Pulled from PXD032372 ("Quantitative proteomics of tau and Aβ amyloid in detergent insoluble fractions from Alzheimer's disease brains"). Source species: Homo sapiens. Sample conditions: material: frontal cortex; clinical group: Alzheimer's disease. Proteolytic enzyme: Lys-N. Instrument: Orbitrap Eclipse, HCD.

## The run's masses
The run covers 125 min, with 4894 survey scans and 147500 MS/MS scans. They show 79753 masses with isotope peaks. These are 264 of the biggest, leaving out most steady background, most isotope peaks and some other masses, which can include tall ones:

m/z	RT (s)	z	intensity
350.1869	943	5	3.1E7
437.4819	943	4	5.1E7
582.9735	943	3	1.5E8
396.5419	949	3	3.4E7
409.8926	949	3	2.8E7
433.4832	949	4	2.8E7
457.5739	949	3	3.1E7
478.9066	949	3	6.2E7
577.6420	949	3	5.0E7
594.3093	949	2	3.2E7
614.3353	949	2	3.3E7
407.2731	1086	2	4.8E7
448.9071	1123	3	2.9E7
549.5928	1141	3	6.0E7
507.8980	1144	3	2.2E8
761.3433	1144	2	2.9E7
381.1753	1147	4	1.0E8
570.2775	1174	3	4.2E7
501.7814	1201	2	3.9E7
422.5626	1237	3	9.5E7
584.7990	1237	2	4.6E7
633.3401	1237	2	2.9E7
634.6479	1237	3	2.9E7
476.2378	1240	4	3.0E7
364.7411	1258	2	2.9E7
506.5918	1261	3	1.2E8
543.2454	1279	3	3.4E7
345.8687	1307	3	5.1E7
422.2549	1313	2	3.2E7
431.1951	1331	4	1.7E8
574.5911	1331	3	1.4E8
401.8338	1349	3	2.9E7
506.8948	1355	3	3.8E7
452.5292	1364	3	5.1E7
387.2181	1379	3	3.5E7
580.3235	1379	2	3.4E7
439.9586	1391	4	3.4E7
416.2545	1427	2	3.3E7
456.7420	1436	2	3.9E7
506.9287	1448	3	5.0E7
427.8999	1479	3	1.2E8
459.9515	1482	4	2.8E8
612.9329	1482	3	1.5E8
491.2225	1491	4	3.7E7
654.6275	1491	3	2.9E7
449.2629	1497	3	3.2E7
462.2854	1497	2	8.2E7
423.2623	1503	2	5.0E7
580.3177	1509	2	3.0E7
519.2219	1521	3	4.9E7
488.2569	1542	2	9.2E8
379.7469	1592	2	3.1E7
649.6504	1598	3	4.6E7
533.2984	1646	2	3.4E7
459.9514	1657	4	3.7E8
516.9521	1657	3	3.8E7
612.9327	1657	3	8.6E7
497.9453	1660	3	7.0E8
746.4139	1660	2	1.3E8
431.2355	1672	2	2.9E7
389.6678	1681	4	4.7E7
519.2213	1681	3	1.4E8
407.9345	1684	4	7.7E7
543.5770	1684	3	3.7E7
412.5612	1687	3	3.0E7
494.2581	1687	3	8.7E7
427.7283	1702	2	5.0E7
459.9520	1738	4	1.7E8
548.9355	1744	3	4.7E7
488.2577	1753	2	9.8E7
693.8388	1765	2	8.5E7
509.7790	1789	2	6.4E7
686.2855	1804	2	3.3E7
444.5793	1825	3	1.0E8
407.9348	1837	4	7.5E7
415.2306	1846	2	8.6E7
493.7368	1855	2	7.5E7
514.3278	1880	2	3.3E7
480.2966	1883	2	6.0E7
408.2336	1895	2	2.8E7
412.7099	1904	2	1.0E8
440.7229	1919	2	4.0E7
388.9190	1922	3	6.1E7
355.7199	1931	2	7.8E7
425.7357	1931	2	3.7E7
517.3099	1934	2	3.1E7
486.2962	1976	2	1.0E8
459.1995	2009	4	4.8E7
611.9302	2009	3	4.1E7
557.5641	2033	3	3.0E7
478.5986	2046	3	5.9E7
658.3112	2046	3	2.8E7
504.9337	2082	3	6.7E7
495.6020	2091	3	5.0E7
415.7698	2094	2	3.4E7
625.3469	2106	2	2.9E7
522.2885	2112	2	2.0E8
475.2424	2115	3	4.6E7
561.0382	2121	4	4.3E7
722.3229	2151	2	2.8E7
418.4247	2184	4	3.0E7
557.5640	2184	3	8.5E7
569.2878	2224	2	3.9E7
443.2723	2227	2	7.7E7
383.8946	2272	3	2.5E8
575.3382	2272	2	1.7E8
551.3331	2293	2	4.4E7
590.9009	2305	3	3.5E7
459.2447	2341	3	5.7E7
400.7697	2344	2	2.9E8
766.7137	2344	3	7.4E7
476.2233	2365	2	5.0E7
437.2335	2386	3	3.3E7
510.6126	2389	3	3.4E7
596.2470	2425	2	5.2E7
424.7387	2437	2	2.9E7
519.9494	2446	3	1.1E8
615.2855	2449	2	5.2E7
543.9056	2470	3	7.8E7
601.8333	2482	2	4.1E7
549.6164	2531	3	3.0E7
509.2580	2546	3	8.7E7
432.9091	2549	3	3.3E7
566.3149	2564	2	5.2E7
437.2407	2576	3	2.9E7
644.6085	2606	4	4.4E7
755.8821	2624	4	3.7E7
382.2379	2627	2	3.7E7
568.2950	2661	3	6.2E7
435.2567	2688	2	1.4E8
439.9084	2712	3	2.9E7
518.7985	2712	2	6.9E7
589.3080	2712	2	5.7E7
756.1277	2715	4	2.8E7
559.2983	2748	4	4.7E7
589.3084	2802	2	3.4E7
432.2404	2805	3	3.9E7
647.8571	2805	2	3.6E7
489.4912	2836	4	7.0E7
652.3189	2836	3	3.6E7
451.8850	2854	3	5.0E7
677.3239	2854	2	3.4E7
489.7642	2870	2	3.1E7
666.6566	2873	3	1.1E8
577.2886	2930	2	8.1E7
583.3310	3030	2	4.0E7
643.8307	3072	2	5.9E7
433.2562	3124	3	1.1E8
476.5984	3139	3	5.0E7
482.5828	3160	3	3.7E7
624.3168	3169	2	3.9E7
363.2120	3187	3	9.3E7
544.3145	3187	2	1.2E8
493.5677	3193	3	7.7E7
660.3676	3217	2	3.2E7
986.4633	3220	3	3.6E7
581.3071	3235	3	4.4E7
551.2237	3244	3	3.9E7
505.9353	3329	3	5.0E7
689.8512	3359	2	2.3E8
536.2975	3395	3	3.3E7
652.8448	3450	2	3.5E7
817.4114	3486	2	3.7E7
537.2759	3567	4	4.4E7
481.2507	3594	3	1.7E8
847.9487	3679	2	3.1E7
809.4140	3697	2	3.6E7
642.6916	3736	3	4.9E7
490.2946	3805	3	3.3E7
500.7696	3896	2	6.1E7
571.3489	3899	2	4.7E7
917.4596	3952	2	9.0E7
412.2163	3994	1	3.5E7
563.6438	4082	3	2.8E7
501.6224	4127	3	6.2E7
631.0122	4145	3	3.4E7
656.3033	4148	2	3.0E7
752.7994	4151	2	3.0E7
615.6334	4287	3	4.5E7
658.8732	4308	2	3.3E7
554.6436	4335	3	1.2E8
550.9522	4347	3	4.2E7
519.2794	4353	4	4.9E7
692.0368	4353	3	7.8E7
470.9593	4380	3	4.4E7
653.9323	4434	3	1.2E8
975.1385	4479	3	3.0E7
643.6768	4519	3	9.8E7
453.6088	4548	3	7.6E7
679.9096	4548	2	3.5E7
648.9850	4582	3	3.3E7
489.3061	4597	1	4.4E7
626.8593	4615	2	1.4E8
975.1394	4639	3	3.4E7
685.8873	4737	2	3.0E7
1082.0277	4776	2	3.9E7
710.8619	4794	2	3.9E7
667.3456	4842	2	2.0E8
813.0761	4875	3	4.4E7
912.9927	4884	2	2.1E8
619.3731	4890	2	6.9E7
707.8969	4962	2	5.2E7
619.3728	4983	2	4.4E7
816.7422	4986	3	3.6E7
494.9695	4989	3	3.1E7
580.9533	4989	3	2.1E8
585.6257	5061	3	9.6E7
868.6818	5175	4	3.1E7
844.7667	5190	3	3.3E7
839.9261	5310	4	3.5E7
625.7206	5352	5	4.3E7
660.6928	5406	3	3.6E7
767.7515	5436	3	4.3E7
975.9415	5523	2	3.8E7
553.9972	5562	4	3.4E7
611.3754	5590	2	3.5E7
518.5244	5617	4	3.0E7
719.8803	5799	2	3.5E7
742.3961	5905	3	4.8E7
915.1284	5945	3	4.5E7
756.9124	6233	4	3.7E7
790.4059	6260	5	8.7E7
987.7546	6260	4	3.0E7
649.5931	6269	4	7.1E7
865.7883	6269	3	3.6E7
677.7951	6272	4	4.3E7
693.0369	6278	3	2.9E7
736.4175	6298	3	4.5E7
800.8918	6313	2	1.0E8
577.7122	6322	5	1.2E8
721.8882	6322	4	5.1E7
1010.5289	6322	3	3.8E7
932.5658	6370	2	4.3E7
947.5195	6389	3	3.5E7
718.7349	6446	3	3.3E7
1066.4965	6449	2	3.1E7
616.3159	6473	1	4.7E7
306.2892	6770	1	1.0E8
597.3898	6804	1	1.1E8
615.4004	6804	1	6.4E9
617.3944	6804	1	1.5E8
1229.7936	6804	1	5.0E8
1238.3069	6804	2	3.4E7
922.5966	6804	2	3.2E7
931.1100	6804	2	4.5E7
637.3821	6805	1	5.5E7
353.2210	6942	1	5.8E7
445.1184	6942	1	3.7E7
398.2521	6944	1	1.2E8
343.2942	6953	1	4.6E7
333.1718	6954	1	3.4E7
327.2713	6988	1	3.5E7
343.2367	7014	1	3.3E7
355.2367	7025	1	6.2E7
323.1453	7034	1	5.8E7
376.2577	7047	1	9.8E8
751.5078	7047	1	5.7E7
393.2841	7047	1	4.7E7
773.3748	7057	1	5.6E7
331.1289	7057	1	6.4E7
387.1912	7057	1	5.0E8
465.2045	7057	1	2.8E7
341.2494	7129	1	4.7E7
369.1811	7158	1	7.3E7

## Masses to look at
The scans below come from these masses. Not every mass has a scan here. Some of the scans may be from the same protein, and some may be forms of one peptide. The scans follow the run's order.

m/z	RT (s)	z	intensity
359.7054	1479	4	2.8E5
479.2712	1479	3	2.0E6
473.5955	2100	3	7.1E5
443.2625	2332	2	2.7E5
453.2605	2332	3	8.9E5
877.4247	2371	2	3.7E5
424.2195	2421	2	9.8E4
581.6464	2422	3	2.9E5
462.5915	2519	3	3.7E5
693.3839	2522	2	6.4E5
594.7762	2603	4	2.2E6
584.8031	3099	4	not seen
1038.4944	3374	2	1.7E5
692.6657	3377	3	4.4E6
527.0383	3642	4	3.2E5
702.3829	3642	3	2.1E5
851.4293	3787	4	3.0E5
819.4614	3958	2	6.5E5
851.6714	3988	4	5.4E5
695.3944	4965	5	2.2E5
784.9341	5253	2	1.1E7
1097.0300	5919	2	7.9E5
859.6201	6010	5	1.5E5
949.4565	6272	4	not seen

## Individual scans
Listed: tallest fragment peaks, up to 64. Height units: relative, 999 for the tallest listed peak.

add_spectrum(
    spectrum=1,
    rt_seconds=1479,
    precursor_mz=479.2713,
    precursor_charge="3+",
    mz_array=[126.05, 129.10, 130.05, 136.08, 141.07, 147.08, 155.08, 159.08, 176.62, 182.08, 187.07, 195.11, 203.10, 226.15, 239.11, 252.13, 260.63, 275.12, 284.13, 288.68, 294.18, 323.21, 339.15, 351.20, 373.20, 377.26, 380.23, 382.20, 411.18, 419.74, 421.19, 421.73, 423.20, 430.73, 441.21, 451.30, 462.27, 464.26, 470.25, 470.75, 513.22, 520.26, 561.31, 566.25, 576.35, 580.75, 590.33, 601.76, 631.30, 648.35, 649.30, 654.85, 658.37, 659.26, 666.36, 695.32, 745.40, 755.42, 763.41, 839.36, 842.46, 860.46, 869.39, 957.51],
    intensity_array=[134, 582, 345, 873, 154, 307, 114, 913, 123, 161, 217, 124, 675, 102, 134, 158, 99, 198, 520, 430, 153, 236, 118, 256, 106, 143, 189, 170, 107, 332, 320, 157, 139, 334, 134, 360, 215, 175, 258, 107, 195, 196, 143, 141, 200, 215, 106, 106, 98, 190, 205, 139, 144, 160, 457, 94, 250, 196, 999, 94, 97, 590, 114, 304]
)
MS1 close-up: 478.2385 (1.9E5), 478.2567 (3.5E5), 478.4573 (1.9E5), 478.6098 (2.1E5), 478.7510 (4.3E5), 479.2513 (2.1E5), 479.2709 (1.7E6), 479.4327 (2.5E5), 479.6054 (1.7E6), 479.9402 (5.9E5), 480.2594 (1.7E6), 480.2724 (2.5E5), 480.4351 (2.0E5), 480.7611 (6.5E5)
Suggested sequence: KGPPVPPPPKHTPS
Est. probability: 0.99
Other candidates: none found
Protein: Myc box-dependent-interacting protein 1 (BIN1, O00499)
Peak assignments: 203.10 [y2]; 252.13 [GPP internal]; 288.68 [b6++]; 294.18 [PPV internal]; 323.21 [PPK internal]; 351.20 [GPPV internal]; 373.20 [y7-H2O++]; 380.23 [b4]; 382.20 [y7++]; 421.73 [y8-H2O++]; 423.20 [y4-H2O]; 430.73 [y8++]; 441.21 [y4]; 462.27 [b5-NH3]; 464.26 [PKHT internal]; 470.25 [y9-H2O++]; 470.75 [y9-NH3++]; 561.31 [PPKHT internal]; 576.35 [b6]; 648.35 [y6-H2O]; 658.37 [PPPKHT internal]; 666.36 [y6]; 745.40 [y7-H2O]; 763.41 [y7]; 842.46 [y8-H2O]; 860.46 [y8]; 957.51 [y9]

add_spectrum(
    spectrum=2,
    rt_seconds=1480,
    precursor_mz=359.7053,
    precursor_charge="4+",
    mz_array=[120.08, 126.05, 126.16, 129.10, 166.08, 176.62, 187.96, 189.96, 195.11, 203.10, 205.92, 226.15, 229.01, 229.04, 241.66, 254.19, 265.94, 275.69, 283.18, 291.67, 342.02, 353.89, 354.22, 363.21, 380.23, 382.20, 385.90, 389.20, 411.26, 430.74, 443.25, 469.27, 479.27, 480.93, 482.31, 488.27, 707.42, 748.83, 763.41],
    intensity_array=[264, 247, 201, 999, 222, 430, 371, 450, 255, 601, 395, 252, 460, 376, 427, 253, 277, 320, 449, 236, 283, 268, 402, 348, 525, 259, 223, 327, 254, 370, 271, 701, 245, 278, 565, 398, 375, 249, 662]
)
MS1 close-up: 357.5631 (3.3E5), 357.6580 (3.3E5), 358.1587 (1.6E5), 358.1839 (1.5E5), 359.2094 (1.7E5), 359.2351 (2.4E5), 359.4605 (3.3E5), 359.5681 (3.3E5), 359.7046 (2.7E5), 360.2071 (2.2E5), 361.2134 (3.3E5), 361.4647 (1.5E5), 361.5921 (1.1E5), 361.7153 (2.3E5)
Same neutral mass as scan 1, at another charge and at about the same time. Recurring here: that scan's b4, y2, y7, y7++ and y8++.
Suggested sequence: KGPPVPPPPKHTPS
Est. probability: 0.90
Other candidates: none found
Protein: Myc box-dependent-interacting protein 1 (BIN1, O00499)
Peak assignments: 203.10 [y2]; 283.18 [b3]; 363.21 [b4-NH3]; 380.23 [b4]; 382.20 [y7++]; 430.74 [y8++]; 479.27 [parent+++]; 763.41 [y7]

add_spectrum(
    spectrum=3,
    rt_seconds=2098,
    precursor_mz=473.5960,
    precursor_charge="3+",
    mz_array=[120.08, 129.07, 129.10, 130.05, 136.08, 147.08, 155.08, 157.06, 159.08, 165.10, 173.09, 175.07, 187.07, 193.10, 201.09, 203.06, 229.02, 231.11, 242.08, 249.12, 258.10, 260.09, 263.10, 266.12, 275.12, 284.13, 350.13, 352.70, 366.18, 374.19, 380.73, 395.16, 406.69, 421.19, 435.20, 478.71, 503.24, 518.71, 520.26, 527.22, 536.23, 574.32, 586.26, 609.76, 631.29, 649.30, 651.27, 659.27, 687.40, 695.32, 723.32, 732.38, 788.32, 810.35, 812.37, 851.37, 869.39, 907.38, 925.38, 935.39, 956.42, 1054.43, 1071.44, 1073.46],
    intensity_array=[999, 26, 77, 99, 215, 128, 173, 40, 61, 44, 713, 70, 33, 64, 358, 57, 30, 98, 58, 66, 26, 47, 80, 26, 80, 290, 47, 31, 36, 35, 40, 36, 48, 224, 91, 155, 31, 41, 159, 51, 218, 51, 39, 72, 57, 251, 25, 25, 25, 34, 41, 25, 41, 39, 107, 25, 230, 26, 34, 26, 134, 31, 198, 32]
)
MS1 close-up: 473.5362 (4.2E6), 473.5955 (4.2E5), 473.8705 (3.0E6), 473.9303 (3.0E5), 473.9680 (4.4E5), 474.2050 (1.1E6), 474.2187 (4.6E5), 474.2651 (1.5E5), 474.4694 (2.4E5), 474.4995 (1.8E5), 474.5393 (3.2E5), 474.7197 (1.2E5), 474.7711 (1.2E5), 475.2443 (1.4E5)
Suggested sequence: no confident match

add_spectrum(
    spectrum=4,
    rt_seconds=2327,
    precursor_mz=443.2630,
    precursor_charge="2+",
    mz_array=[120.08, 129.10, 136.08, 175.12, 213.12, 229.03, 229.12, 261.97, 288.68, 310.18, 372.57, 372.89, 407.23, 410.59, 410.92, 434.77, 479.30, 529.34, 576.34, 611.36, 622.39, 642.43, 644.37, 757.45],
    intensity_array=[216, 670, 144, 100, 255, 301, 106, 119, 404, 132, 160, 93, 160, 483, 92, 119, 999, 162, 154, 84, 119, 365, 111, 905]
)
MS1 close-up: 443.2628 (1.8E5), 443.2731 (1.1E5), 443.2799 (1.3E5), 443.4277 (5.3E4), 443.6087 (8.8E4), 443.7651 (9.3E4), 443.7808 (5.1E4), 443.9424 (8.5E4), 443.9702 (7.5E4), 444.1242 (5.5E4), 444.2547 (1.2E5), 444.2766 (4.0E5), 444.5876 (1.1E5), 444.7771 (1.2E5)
Against scan 1, this peptide measures about 550.28 Da lighter. The peaks in common include scan 1's b6++. Shifted by that mass: that scan's y7 to 213.12 (y2 here), y8 to 310.18 (y3 here), y9 to 407.23 (y4 here).
Suggested sequence: KGPPVPPPP
Est. probability: 0.90
Other candidates: none found
Protein: Myc box-dependent-interacting protein 1 (BIN1, O00499)
Peak assignments: 213.12 [y2]; 288.68 [b6++]; 310.18 [y3]; 407.23 [y4]; 479.30 [b5]

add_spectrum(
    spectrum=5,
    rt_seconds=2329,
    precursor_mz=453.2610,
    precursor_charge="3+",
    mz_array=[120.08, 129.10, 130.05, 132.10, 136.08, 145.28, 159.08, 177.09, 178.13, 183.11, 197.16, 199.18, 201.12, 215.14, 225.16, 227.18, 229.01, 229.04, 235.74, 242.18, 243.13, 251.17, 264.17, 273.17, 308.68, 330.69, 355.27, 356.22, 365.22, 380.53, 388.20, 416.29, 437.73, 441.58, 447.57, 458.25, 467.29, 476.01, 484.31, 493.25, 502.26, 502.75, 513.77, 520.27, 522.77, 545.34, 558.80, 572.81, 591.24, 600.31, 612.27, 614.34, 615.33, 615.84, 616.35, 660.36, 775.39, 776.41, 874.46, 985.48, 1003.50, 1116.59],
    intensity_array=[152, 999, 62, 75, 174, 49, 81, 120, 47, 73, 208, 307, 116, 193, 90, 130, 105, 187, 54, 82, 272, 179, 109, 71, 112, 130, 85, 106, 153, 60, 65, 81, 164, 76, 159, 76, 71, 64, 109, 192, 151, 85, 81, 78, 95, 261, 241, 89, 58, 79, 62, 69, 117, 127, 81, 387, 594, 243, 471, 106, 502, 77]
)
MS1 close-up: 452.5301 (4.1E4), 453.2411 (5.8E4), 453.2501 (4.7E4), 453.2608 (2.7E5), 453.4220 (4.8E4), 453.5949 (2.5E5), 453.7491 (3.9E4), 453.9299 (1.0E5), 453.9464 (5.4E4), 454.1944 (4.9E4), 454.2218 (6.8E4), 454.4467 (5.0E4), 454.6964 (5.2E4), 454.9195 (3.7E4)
Suggested sequence: KLIEVDDERKL
Est. probability: 0.90
Other candidates: none found
Protein: Small ribosomal subunit protein eS6 (RPS6, P62753)
Peak assignments: 132.10 [y1]; 199.18 [LI-CO internal]; 215.14 [IE-CO internal]; 225.16 [b2-NH3]; 227.18 [LI internal]; 242.18 [b2]; 243.13 [IE internal]; 264.17 [y4-H2O++]; 273.17 [y4++]; 330.69 [y5++]; 355.27 [b3]; 388.20 [y6++]; 416.29 [y3]; 437.73 [y7++]; 467.29 [b4-NH3]; 484.31 [b4]; 493.25 [y8-H2O++]; 502.26 [y8++]; 545.34 [y4]; 558.80 [y9++]; 615.33 [y10++]; 615.84 [y10++ iso1]; 660.36 [y5]; 775.39 [y6]; 874.46 [y7]; 985.48 [y8-H2O]; 1003.50 [y8]; 1116.59 [y9]

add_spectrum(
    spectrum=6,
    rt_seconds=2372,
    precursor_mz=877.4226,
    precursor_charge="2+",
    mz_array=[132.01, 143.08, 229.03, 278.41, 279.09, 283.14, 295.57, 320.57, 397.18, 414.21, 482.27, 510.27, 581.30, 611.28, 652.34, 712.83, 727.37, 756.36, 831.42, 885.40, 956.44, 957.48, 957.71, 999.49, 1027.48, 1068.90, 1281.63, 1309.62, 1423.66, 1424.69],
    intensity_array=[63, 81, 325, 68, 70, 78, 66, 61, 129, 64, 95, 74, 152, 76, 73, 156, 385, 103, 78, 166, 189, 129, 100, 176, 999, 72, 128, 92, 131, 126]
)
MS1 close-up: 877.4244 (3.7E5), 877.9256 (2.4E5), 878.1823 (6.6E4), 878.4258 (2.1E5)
Suggested sequence: AAEAREQEAAPGGAGGLAAG
Est. probability: 0.90
Other candidates: none found
Protein: Microtubule-associated protein 6 (MAP6, Q96JE9)
Peak assignments: 143.08 [b2]; 283.14 [APGG internal]; 397.18 [PGGAGG internal]; 611.28 [b6-NH3]; 727.37 [y10]; 756.36 [b7]; 885.40 [b8]; 956.44 [b9]; 999.49 [a10]; 1027.48 [b10]; 1309.62 [b14]; 1423.66 [b16]

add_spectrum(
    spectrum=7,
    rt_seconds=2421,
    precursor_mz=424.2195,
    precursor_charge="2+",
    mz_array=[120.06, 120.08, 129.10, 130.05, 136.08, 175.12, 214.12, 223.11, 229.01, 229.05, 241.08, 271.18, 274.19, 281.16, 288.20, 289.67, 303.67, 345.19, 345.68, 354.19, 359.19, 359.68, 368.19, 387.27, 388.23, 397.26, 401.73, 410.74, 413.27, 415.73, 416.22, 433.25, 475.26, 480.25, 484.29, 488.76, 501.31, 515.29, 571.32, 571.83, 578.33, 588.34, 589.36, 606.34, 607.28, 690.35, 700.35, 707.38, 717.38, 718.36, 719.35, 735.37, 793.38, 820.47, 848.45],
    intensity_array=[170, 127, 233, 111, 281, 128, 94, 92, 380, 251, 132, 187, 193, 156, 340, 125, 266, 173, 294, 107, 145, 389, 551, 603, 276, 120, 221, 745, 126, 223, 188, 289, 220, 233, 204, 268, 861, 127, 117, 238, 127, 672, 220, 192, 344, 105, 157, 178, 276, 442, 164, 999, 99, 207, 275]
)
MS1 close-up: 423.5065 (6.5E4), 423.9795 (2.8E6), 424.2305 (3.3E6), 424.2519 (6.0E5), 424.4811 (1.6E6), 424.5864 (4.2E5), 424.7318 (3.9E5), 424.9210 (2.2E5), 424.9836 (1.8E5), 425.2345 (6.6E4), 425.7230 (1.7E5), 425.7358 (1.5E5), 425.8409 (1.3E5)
Suggested sequence: not identified

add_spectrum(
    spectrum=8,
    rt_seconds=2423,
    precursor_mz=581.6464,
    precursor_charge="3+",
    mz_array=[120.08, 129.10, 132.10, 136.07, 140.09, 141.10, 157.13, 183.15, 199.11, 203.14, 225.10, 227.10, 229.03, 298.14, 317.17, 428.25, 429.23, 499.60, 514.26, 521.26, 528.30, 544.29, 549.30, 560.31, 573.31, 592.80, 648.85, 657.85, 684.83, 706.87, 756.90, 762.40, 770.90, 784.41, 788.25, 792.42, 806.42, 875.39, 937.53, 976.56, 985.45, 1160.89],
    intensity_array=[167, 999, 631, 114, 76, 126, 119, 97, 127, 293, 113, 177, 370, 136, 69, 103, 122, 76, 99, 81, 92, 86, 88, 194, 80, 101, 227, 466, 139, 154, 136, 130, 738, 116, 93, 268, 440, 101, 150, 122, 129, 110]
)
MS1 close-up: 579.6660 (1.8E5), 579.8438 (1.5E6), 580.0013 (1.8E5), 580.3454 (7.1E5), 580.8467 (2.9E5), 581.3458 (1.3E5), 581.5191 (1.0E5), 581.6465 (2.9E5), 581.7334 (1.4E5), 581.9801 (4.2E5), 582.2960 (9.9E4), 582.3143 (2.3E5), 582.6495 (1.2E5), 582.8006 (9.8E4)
Suggested sequence: KVEAKGDTDRLTPEAL
Est. probability: 0.90
Other candidates: none found
Protein: Arpin (ARPIN, Q7Z6K5)
Peak assignments: 132.10 [y1]; 203.14 [y2]; 298.14 [PEA internal]; 428.25 [b4]; 429.23 [y4]; 648.85 [b12-H2O++]; 657.85 [b12++]; 770.90 [b14++]; 806.42 [b15++]

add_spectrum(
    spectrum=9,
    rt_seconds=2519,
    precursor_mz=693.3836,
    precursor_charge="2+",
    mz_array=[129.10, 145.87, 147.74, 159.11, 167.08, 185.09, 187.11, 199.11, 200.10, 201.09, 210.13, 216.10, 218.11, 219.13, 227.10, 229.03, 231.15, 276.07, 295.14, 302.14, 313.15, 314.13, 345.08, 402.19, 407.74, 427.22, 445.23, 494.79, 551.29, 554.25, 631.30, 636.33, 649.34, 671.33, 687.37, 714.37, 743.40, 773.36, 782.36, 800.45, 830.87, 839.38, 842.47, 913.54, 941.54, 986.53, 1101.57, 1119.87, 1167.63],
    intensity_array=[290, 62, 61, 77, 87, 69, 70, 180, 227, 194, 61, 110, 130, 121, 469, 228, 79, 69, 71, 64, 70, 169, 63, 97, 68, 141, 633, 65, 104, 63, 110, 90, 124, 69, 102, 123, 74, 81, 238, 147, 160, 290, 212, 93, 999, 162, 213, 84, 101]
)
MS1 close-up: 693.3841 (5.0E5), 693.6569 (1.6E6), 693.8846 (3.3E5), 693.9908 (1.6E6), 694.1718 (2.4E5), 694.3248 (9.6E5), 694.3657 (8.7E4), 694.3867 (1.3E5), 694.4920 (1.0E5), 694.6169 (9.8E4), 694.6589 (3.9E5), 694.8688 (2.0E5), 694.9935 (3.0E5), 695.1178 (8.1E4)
Suggested sequence: KVKDQGSVVPESL
Est. probability: 0.90
Other candidates: none found
Protein: Microtubule-associated protein 6 (MAP6, Q96JE9)
Peak assignments: 219.13 [y2]; 314.13 [PES internal]; 427.22 [y4-H2O]; 445.23 [y4]; 743.40 [b7]; 842.47 [b8]; 913.54 [a9]; 941.54 [b9]; 1167.63 [b11]

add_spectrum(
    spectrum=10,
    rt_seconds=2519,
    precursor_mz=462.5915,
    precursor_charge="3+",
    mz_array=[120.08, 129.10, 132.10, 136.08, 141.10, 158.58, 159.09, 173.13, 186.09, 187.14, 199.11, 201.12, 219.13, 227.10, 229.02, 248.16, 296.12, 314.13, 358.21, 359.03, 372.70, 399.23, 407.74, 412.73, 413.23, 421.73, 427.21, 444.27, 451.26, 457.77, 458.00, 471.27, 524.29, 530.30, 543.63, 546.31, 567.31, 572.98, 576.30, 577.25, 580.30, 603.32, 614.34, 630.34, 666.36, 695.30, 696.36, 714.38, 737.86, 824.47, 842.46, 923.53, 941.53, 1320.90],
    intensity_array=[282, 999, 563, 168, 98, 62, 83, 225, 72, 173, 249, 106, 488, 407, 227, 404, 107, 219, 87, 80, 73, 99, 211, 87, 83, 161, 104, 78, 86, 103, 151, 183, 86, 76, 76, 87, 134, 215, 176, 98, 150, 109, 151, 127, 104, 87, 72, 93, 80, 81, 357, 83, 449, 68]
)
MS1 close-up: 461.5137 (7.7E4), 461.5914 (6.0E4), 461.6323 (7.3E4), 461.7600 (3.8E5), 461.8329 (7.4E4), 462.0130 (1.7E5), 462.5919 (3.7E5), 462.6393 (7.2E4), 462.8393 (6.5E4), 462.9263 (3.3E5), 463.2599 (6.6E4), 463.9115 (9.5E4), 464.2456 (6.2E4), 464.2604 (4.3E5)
Same neutral mass as scan 9, at another charge and at about the same time. Shared peaks include scan 9's b8, b9 and y2.
Suggested sequence: KVKDQGSVVPESL
Est. probability: 0.90
Other candidates: none found
Protein: Microtubule-associated protein 6 (MAP6, Q96JE9)
Peak assignments: 132.10 [y1]; 201.12 [y2-H2O]; 219.13 [y2]; 296.12 [PES-H2O internal]; 314.13 [PES internal]; 412.73 [b8-H2O++]; 413.23 [b8-NH3++]; 421.73 [b8++]; 427.21 [y4-H2O]; 471.27 [b9++]; 824.47 [b8-H2O]; 842.46 [b8]; 923.53 [b9-H2O]; 941.53 [b9]

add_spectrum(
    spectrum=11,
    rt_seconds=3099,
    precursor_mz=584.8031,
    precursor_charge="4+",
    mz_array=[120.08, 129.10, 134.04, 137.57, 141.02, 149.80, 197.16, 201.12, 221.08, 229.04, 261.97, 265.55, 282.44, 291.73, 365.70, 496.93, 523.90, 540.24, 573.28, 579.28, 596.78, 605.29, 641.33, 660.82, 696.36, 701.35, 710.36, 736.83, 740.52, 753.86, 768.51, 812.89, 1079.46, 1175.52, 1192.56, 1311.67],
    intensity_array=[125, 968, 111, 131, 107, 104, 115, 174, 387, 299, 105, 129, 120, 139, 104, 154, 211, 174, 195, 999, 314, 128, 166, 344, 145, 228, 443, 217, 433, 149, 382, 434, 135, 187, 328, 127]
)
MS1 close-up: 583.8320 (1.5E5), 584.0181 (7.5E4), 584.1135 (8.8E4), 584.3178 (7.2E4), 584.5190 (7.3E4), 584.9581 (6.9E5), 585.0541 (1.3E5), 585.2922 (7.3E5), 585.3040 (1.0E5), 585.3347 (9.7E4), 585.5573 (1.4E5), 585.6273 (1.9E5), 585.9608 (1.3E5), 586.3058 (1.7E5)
Suggested sequence: none found

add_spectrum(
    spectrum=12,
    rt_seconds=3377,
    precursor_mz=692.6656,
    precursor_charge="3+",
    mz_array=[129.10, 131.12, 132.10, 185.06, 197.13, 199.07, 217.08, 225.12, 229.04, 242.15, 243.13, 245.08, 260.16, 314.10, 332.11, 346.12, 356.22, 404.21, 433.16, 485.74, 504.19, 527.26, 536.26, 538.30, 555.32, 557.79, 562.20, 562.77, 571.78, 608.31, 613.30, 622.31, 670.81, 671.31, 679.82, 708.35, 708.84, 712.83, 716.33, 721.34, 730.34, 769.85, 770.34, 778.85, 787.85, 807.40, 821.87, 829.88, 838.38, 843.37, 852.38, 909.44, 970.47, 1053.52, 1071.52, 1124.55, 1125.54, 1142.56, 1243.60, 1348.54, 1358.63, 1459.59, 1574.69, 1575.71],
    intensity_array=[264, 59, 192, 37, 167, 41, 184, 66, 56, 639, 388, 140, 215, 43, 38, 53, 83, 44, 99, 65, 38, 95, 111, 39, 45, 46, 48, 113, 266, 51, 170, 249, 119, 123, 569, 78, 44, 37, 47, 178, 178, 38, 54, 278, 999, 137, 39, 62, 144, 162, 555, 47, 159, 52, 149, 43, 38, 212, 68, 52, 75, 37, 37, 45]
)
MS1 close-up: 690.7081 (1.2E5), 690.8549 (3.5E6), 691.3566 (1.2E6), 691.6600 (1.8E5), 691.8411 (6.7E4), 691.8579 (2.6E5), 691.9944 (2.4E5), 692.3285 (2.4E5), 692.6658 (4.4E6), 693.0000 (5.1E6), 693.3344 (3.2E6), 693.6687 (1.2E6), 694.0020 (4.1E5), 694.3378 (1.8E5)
Suggested sequence: KVQAQHDYTATDTDELQL
Est. probability: 0.99
Other candidates: none found
Protein: Myc box-dependent-interacting protein 1 (BIN1, O00499)
Peak assignments: 132.10 [y1]; 199.07 [TD-H2O internal]; 217.08 [TD internal]; 242.15 [y2-H2O]; 243.13 [y2-NH3]; 245.08 [DE internal]; 260.16 [y2]; 314.10 [DTD-H2O internal]; 332.11 [DTD internal]; 346.12 [TDE internal]; 356.22 [y3-NH3]; 404.21 [b7++]; 433.16 [TDTD internal]; 485.74 [b8++]; 527.26 [b9-H2O++]; 536.26 [b9++]; 538.30 [b5-NH3]; 555.32 [b5]; 562.77 [b10-H2O++]; 571.78 [b10++]; 613.30 [b11-H2O++]; 622.31 [b11++]; 670.81 [b12-H2O++]; 671.31 [b12-NH3++]; 679.82 [b12++]; 721.34 [b13-H2O++]; 730.34 [b13++]; 778.85 [b14-H2O++]; 787.85 [b14++]; 807.40 [b7]; 843.37 [b15-H2O++]; 852.38 [b15++]; 970.47 [b8]; 1053.52 [b9-H2O]; 1071.52 [b9]; 1124.55 [b10-H2O]; 1142.56 [b10]; 1243.60 [b11]; 1358.63 [b12]

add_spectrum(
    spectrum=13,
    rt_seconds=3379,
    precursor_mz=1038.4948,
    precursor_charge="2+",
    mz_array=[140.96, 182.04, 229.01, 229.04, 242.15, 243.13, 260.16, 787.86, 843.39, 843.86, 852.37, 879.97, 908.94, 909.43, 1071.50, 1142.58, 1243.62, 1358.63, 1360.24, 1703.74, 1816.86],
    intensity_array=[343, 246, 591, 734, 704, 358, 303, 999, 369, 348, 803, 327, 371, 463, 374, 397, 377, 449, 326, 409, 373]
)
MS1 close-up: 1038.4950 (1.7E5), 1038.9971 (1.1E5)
The same neutral mass as scan 12, at another charge and at about the same time. Recurring here: scan 12's b9, b10, b11, b12, b14++, b15++ and y2.
Suggested sequence: KVQAQHDYTATDTDELQL
Est. probability: 0.90
Other candidates: none found
Protein: Myc box-dependent-interacting protein 1 (BIN1, O00499)
Peak assignments: 242.15 [y2-H2O]; 243.13 [y2-NH3]; 260.16 [y2]; 787.86 [b14++]; 843.39 [b15-H2O++]; 843.86 [b15-NH3++]; 852.37 [b15++]; 908.94 [b16++]; 1071.50 [b9]; 1142.58 [b10]; 1243.62 [b11]; 1358.63 [b12]; 1703.74 [b15]; 1816.86 [b16]

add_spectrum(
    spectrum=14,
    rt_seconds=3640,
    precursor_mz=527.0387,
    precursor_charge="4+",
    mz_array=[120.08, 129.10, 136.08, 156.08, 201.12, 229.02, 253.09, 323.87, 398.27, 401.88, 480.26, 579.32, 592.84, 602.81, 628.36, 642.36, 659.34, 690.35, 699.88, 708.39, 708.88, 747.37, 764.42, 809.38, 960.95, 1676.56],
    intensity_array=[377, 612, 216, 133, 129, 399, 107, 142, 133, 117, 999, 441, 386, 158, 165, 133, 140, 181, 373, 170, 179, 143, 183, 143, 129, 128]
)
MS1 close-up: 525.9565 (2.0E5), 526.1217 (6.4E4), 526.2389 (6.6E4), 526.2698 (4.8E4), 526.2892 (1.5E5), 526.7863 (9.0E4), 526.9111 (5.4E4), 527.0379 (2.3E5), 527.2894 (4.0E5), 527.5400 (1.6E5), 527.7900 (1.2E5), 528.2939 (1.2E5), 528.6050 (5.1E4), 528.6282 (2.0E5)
Suggested sequence: KLVGLTGTREEVDQVARAY
Est. probability: 0.90
Other candidates: none found
Protein: Protein SCO1 homolog, mitochondrial (SCO1, O75880)
Peak assignments: 136.08 [immonium Y]; 398.27 [b4]; 480.26 [y4]; 579.32 [y5]; 592.84 [b11++]; 642.36 [b12++]; 659.34 [y11-H2O++]; 690.35 [y6-NH3]; 699.88 [b13++]; 747.37 [y13++]

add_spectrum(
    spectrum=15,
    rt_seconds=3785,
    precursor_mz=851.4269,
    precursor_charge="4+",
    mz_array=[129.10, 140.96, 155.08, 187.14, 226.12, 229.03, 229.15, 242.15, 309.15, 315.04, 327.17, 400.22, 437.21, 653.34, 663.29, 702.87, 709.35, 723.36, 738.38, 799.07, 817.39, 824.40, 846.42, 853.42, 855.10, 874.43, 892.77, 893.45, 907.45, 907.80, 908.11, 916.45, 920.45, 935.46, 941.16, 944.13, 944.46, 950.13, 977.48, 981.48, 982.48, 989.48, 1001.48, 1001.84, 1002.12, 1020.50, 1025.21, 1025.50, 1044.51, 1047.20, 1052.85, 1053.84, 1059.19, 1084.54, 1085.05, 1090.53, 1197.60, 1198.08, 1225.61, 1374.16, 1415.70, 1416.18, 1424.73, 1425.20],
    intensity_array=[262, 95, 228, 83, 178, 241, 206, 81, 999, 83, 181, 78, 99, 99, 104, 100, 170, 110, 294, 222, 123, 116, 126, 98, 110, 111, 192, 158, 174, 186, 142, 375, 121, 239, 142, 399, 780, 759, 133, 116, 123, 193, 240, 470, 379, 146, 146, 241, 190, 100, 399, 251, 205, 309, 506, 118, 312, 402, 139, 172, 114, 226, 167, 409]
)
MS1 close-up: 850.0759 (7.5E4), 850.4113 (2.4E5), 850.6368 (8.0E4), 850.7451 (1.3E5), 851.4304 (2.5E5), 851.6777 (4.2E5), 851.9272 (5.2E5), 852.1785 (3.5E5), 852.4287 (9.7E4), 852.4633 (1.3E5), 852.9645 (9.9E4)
Suggested sequence: KSPSPPDGSPAATPEIRVNHEPEPAGGATPGATLP
Est. probability: 0.90
Other candidates: none found
Protein: Myc box-dependent-interacting protein 1 (BIN1, O00499)
Peak assignments: 226.12 [PAG internal]; 229.15 [y2]; 327.17 [SPAA internal]; 400.22 [b4]; 709.35 [b7]; 723.36 [b21+++]; 892.77 [b27+++]; 916.45 [b28+++]; 950.13 [b29+++]; 982.48 [b30+++]; 1001.48 [b31+++]; 1001.84 [y31+++]; 1084.54 [b21++]; 1197.60 [b23++]; 1374.16 [b28++]; 1415.70 [b29-H2O++]; 1416.18 [b29-NH3++]

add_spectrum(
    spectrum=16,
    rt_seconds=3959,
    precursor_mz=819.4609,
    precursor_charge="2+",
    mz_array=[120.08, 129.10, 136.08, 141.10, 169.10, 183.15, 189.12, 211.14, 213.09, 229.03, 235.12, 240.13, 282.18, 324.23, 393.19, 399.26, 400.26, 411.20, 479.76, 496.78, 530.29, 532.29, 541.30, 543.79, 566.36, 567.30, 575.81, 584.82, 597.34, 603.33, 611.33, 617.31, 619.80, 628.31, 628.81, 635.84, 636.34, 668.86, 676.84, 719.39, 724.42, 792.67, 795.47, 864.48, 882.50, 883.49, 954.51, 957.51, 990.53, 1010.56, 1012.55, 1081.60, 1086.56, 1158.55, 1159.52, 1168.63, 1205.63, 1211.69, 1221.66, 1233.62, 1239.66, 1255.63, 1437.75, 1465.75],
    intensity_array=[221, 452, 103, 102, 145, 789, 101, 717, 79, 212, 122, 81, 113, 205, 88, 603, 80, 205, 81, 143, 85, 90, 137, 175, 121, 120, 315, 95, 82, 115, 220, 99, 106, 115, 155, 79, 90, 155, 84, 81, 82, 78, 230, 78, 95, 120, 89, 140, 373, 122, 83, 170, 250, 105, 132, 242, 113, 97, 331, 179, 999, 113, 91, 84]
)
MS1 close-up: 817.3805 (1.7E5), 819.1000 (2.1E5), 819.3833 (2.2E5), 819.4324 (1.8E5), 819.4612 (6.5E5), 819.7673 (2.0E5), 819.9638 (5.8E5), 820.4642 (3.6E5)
Suggested sequence: KPVQISAASQASAPILG
Est. probability: 0.99
Other candidates: none found
Protein: Microtubule-associated protein 6 (MAP6, Q96JE9)
Peak assignments: 189.12 [y2]; 282.18 [API internal]; 324.23 [PIL internal]; 399.26 [y4]; 496.78 [b10-H2O++]; 532.29 [b11-H2O++]; 541.30 [b11++]; 566.36 [b5]; 575.81 [b12-H2O++]; 584.82 [b12++]; 611.33 [b13-H2O++]; 668.86 [b14++]; 795.47 [b8]; 864.48 [b9-H2O]; 882.50 [b9]; 1010.56 [b10]; 1081.60 [b11]; 1168.63 [b12]; 1221.66 [b13-H2O]; 1239.66 [b13]

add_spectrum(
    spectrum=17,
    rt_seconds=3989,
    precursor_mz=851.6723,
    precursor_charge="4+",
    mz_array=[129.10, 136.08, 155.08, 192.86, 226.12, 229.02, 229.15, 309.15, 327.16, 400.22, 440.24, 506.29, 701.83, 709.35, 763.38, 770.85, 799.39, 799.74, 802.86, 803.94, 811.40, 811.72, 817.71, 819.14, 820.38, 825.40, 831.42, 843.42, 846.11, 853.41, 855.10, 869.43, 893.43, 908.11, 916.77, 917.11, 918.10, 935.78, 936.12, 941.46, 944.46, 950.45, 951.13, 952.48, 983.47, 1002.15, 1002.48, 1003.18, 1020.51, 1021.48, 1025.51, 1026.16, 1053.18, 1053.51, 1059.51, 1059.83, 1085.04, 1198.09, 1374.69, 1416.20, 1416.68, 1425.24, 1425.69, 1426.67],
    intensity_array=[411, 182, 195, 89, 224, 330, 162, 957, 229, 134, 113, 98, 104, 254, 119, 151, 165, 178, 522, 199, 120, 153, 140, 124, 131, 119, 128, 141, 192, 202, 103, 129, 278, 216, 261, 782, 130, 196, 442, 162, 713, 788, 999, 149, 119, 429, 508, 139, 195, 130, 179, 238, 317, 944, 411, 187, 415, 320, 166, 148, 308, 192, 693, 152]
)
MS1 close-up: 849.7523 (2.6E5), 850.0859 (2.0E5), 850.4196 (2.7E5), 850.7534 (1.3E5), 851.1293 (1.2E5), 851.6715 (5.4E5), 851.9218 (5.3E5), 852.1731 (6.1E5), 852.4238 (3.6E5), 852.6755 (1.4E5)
Against scan 15, the neutral mass is about 0.98 Da heavier. The peaks in common include scan 15's b4, b7 and y2. Moved by the same mass, divided by the ion's charge: scan 15's b21++ to 1085.04, b23++ to 1198.09, b28+++ to 916.77, y31+++ to 1002.15.
Suggested sequence: KSPSPPDGSPAATPEIRVN(+0.98)HEPEPAGGATPGATLP
Est. probability: 0.75
Other candidates: anything else 0.25
Protein: Myc box-dependent-interacting protein 1 (BIN1, O00499), if the peptide is right
Peak assignments: 226.12 [PAG internal]; 229.15 [y2]; 327.16 [SPAA internal]; 400.22 [b4]; 440.24 [y5-H2O]; 701.83 [b15-NH3++]; 709.35 [b7]; 831.42 [b24+++]; 853.41 [b9]; 855.10 [b25+++]; 916.77 [b28+++]; 917.11 [b28+++ iso1]; 950.45 [b10]; 1002.15 [y31+++]; 1020.51 [b20++]; 1021.48 [b11]; 1025.51 [b32+++]; 1085.04 [b21++]; 1198.09 [b23++]; 1374.69 [b28++]; 1416.20 [b29-H2O++]; 1416.68 [b29-NH3++]

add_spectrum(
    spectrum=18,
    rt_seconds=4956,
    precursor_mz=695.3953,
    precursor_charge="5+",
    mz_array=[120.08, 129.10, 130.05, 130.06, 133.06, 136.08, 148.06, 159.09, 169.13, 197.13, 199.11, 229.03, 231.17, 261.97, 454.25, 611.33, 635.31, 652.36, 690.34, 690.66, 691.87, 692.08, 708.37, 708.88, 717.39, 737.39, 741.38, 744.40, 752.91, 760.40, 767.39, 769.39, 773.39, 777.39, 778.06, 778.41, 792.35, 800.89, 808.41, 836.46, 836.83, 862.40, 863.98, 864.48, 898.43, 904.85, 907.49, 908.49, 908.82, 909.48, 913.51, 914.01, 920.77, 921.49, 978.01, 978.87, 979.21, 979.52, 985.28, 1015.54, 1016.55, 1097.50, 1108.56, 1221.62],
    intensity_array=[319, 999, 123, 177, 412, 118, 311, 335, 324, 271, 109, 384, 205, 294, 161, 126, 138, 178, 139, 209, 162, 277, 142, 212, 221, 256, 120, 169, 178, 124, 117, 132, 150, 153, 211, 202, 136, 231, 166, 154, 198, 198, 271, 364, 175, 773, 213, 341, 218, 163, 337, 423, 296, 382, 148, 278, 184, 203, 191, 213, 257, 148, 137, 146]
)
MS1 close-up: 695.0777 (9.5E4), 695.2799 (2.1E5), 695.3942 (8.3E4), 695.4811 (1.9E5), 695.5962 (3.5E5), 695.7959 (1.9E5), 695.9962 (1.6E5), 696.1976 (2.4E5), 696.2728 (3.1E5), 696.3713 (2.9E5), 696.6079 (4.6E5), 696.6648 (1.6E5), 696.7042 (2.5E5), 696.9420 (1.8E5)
Suggested sequence: KVHDSAVVAPVKNQGPVVPESVKNQDPILPVLV
Est. probability: 0.60
Other candidates: anything else 0.40
Protein: Microtubule-associated protein 6 (MAP6, Q96JE9), if the peptide is right
Peak assignments: 231.17 [y2]; 454.25 [b9++]; 737.39 [b7]; 836.46 [b8]; 863.98 [b17++]; 864.48 [b17++ iso1]; 907.49 [b9]; 908.49 [b26+++]; 913.51 [b18++]; 914.01 [b18++ iso1]

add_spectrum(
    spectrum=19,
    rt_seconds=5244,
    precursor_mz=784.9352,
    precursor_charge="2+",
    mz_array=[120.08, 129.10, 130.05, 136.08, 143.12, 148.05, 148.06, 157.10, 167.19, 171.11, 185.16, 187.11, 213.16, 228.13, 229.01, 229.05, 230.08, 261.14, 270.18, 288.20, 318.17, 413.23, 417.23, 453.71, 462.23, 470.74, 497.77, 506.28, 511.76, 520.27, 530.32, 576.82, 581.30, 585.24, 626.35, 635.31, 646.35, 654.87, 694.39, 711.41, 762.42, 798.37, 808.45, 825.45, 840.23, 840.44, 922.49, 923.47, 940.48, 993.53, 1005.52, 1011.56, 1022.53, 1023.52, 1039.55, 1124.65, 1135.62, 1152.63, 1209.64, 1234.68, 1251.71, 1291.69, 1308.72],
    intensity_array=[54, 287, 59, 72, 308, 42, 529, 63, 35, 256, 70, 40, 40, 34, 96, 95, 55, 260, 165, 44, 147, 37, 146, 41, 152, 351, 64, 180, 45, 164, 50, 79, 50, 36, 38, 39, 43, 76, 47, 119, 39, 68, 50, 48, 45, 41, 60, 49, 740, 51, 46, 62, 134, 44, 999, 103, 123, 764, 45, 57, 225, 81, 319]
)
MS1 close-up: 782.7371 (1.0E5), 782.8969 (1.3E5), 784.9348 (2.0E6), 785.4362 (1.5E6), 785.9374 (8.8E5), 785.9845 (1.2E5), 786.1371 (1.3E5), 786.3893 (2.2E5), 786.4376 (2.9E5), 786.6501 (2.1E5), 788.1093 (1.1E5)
Suggested sequence: KLNQNLNDVLVGLE
Est. probability: 0.99
Other candidates: none found
Protein: Myc box-dependent-interacting protein 1 (BIN1, O00499)
Peak assignments: 129.10 [VG-CO internal]; 130.05 [y1-H2O]; 143.12 [GL-CO internal]; 148.06 [y1]; 157.10 [VG internal]; 171.11 [GL internal]; 185.16 [VL-CO internal]; 213.16 [VL internal]; 230.08 [ND internal]; 261.14 [y2]; 270.18 [LVG internal]; 318.17 [y3]; 413.23 [b7++]; 417.23 [y4]; 462.23 [b8-NH3++]; 470.74 [b8++]; 511.76 [b9-NH3++]; 520.27 [b9++]; 530.32 [y5]; 576.82 [b10++]; 581.30 [b5-NH3]; 626.35 [b11++]; 646.35 [b12-NH3++]; 654.87 [b12++]; 694.39 [b6-NH3]; 711.41 [b6]; 825.45 [b7]; 840.44 [y8-H2O]; 940.48 [b8]; 1011.56 [a9]; 1022.53 [b9-NH3]; 1039.55 [b9]; 1135.62 [b10-NH3]; 1152.63 [b10]; 1234.68 [b11-NH3]; 1251.71 [b11]; 1291.69 [b12-NH3]; 1308.72 [b12]

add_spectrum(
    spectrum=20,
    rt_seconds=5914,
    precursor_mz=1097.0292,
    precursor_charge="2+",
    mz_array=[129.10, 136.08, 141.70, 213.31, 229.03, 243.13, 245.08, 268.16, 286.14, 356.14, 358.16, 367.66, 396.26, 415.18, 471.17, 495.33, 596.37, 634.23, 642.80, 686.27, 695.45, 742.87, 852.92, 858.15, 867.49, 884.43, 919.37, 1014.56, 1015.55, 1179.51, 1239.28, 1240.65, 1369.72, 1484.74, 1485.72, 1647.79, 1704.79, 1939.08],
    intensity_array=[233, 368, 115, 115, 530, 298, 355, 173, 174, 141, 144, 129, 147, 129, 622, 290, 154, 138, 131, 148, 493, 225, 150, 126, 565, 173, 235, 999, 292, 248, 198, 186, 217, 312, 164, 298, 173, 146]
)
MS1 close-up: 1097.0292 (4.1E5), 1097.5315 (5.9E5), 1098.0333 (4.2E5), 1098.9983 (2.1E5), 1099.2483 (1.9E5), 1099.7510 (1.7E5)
Suggested sequence: KPAVVTVGDFPEEDYGLDEI
Est. probability: 0.99
Other candidates: none found
Protein: Tubulin-folding cofactor B (TBCB, Q99426)
Peak assignments: 136.08 [immonium Y]; 243.13 [y2-H2O]; 245.08 [ED internal]; 268.16 [PAV internal]; 286.14 [GLD internal]; 356.14 [PEE internal]; 358.16 [y3-H2O]; 396.26 [b4]; 415.18 [GLDE internal]; 471.17 [PEED internal]; 495.33 [b5]; 596.37 [b6]; 695.45 [b7]; 742.87 [b14++]; 852.92 [b16++]; 867.49 [b9]; 1014.56 [b10]; 1179.51 [y10]; 1240.65 [b12]; 1369.72 [b13]; 1484.74 [b14]; 1647.79 [b15]; 1704.79 [b16]

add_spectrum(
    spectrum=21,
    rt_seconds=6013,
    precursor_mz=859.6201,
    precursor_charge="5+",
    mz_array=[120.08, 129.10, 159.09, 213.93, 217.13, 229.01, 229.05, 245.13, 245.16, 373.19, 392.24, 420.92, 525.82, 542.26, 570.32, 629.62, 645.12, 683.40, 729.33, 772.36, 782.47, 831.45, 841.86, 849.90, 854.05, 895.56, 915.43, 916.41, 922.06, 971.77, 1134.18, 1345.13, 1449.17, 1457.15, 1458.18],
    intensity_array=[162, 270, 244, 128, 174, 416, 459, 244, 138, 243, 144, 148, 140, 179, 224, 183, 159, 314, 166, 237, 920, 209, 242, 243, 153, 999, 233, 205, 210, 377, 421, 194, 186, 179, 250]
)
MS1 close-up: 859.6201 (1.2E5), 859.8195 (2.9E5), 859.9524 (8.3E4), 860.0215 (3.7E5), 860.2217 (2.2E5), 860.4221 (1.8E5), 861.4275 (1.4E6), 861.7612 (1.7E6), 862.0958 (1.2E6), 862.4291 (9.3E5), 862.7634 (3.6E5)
Suggested sequence: KAGDVVLVIPFQNPEEQDEGWLMGVKESDWNQHKELE
Est. probability: 0.90
Other candidates: none found
Protein: Myc box-dependent-interacting protein 1 (BIN1, O00499)
Peak assignments: 120.08 [b3-H2O++]; 159.09 [immonium W]; 245.13 [LM internal]; 373.19 [PFQ internal]; 542.26 [y8++]; 570.32 [b6]; 683.40 [b7]; 772.36 [y19+++]; 782.47 [b8]; 849.90 [y14++]; 895.56 [b9]; 915.43 [y15++]; 971.77 [y24+++]; 1457.15 [y24++]

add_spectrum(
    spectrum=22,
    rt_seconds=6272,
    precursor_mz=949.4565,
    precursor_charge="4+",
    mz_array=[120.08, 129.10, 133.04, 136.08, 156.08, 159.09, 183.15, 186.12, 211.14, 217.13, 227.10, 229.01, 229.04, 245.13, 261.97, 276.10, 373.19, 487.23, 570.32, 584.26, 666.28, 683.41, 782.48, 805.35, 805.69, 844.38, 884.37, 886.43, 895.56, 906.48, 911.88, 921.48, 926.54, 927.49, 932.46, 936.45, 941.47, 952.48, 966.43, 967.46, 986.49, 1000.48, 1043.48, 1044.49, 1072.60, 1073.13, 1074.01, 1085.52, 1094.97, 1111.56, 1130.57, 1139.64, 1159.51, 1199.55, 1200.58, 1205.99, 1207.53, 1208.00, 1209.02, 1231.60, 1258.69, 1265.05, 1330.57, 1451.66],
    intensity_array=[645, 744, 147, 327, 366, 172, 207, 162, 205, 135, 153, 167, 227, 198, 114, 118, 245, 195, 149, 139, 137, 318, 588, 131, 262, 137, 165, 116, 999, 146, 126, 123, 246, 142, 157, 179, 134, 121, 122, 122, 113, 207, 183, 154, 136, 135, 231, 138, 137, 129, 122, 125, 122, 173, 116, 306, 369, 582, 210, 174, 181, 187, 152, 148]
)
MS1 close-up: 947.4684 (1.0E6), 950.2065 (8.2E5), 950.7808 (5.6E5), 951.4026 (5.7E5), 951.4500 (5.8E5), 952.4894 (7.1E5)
Relative to scan 21, the neutral mass is about 499.27 Da lighter. Recurring here: that scan's b6, b7, b8 and b9. Shifted by that mass, divided by the ion's charge: scan 21's y24++ to 1207.53 (y20++ here), y24+++ to 805.35 (y20+++ here).
Suggested sequence: KAGDVVLVIPFQNPEEQDEGWLMGVKESDWNQH
Est. probability: 0.90
Other candidates: none found
Protein: Myc box-dependent-interacting protein 1 (BIN1, O00499)
Peak assignments: 120.08 [b3-H2O++]; 156.08 [y1]; 159.09 [immonium W]; 373.19 [PFQ internal]; 487.23 [PFQN internal]; 570.32 [b6]; 584.26 [y4]; 683.41 [b7]; 782.48 [b8]; 805.35 [y20+++]; 805.69 [y20+++ iso1]; 895.56 [b9]; 1199.55 [y10]; 1207.53 [y20++]; 1330.57 [y11]

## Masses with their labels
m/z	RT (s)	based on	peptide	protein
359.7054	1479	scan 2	KGPPVPPPPKHTPS	BIN1
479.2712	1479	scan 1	KGPPVPPPPKHTPS	BIN1
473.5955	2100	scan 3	unknown	-
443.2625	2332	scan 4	KGPPVPPPP	BIN1
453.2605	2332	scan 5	KLIEVDDERKL	RPS6
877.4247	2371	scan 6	AAEAREQEAAPGGAGGLAAG	MAP6
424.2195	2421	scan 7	unknown	-
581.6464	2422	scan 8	KVEAKGDTDRLTPEAL	ARPIN
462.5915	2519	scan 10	KVKDQGSVVPESL	MAP6
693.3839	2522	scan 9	KVKDQGSVVPESL	MAP6
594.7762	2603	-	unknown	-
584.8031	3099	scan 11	unknown	-
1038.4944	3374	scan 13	KVQAQHDYTATDTDELQL	BIN1
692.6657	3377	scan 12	KVQAQHDYTATDTDELQL	BIN1
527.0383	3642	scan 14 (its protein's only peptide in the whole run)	KLVGLTGTREEVDQVARAY	SCO1 (rests on one peptide)
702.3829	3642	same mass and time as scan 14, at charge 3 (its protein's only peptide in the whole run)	KLVGLTGTREEVDQVARAY	SCO1 (rests on one peptide)
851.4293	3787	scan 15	KSPSPPDGSPAATPEIRVNHEPEPAGGATPGATLP	BIN1
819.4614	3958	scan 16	KPVQISAASQASAPILG	MAP6
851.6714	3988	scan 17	KSPSPPDGSPAATPEIRVN(+0.98)HEPEPAGGATPGATLP (uncertain)	BIN1, if the peptide is right
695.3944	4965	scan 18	KVHDSAVVAPVKNQGPVVPESVKNQDPILPVLV (uncertain)	MAP6, if the peptide is right
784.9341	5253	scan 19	KLNQNLNDVLVGLE	BIN1
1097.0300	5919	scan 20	KPAVVTVGDFPEEDYGLDEI	TBCB
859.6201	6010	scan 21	KAGDVVLVIPFQNPEEQDEGWLMGVKESDWNQHKELE	BIN1
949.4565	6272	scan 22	KAGDVVLVIPFQNPEEQDEGWLMGVKESDWNQH	BIN1

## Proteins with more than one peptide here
- Scans 1, 2, 4, 12, 13, 15, 19, 21 and 22: 7 peptides of Myc box-dependent-interacting protein 1 (BIN1, O00499). These scans cover residues 258-271, 295-329, 337-350 and 524-578 of its 593 residues. Scan 17 may belong here too.
- Scans 6, 9, 10 and 16: 3 peptides of Microtubule-associated protein 6 (MAP6, Q96JE9). These scans cover residues 176-192, 209-228 and 547-559 of its 813 residues. Scan 18 may belong here too.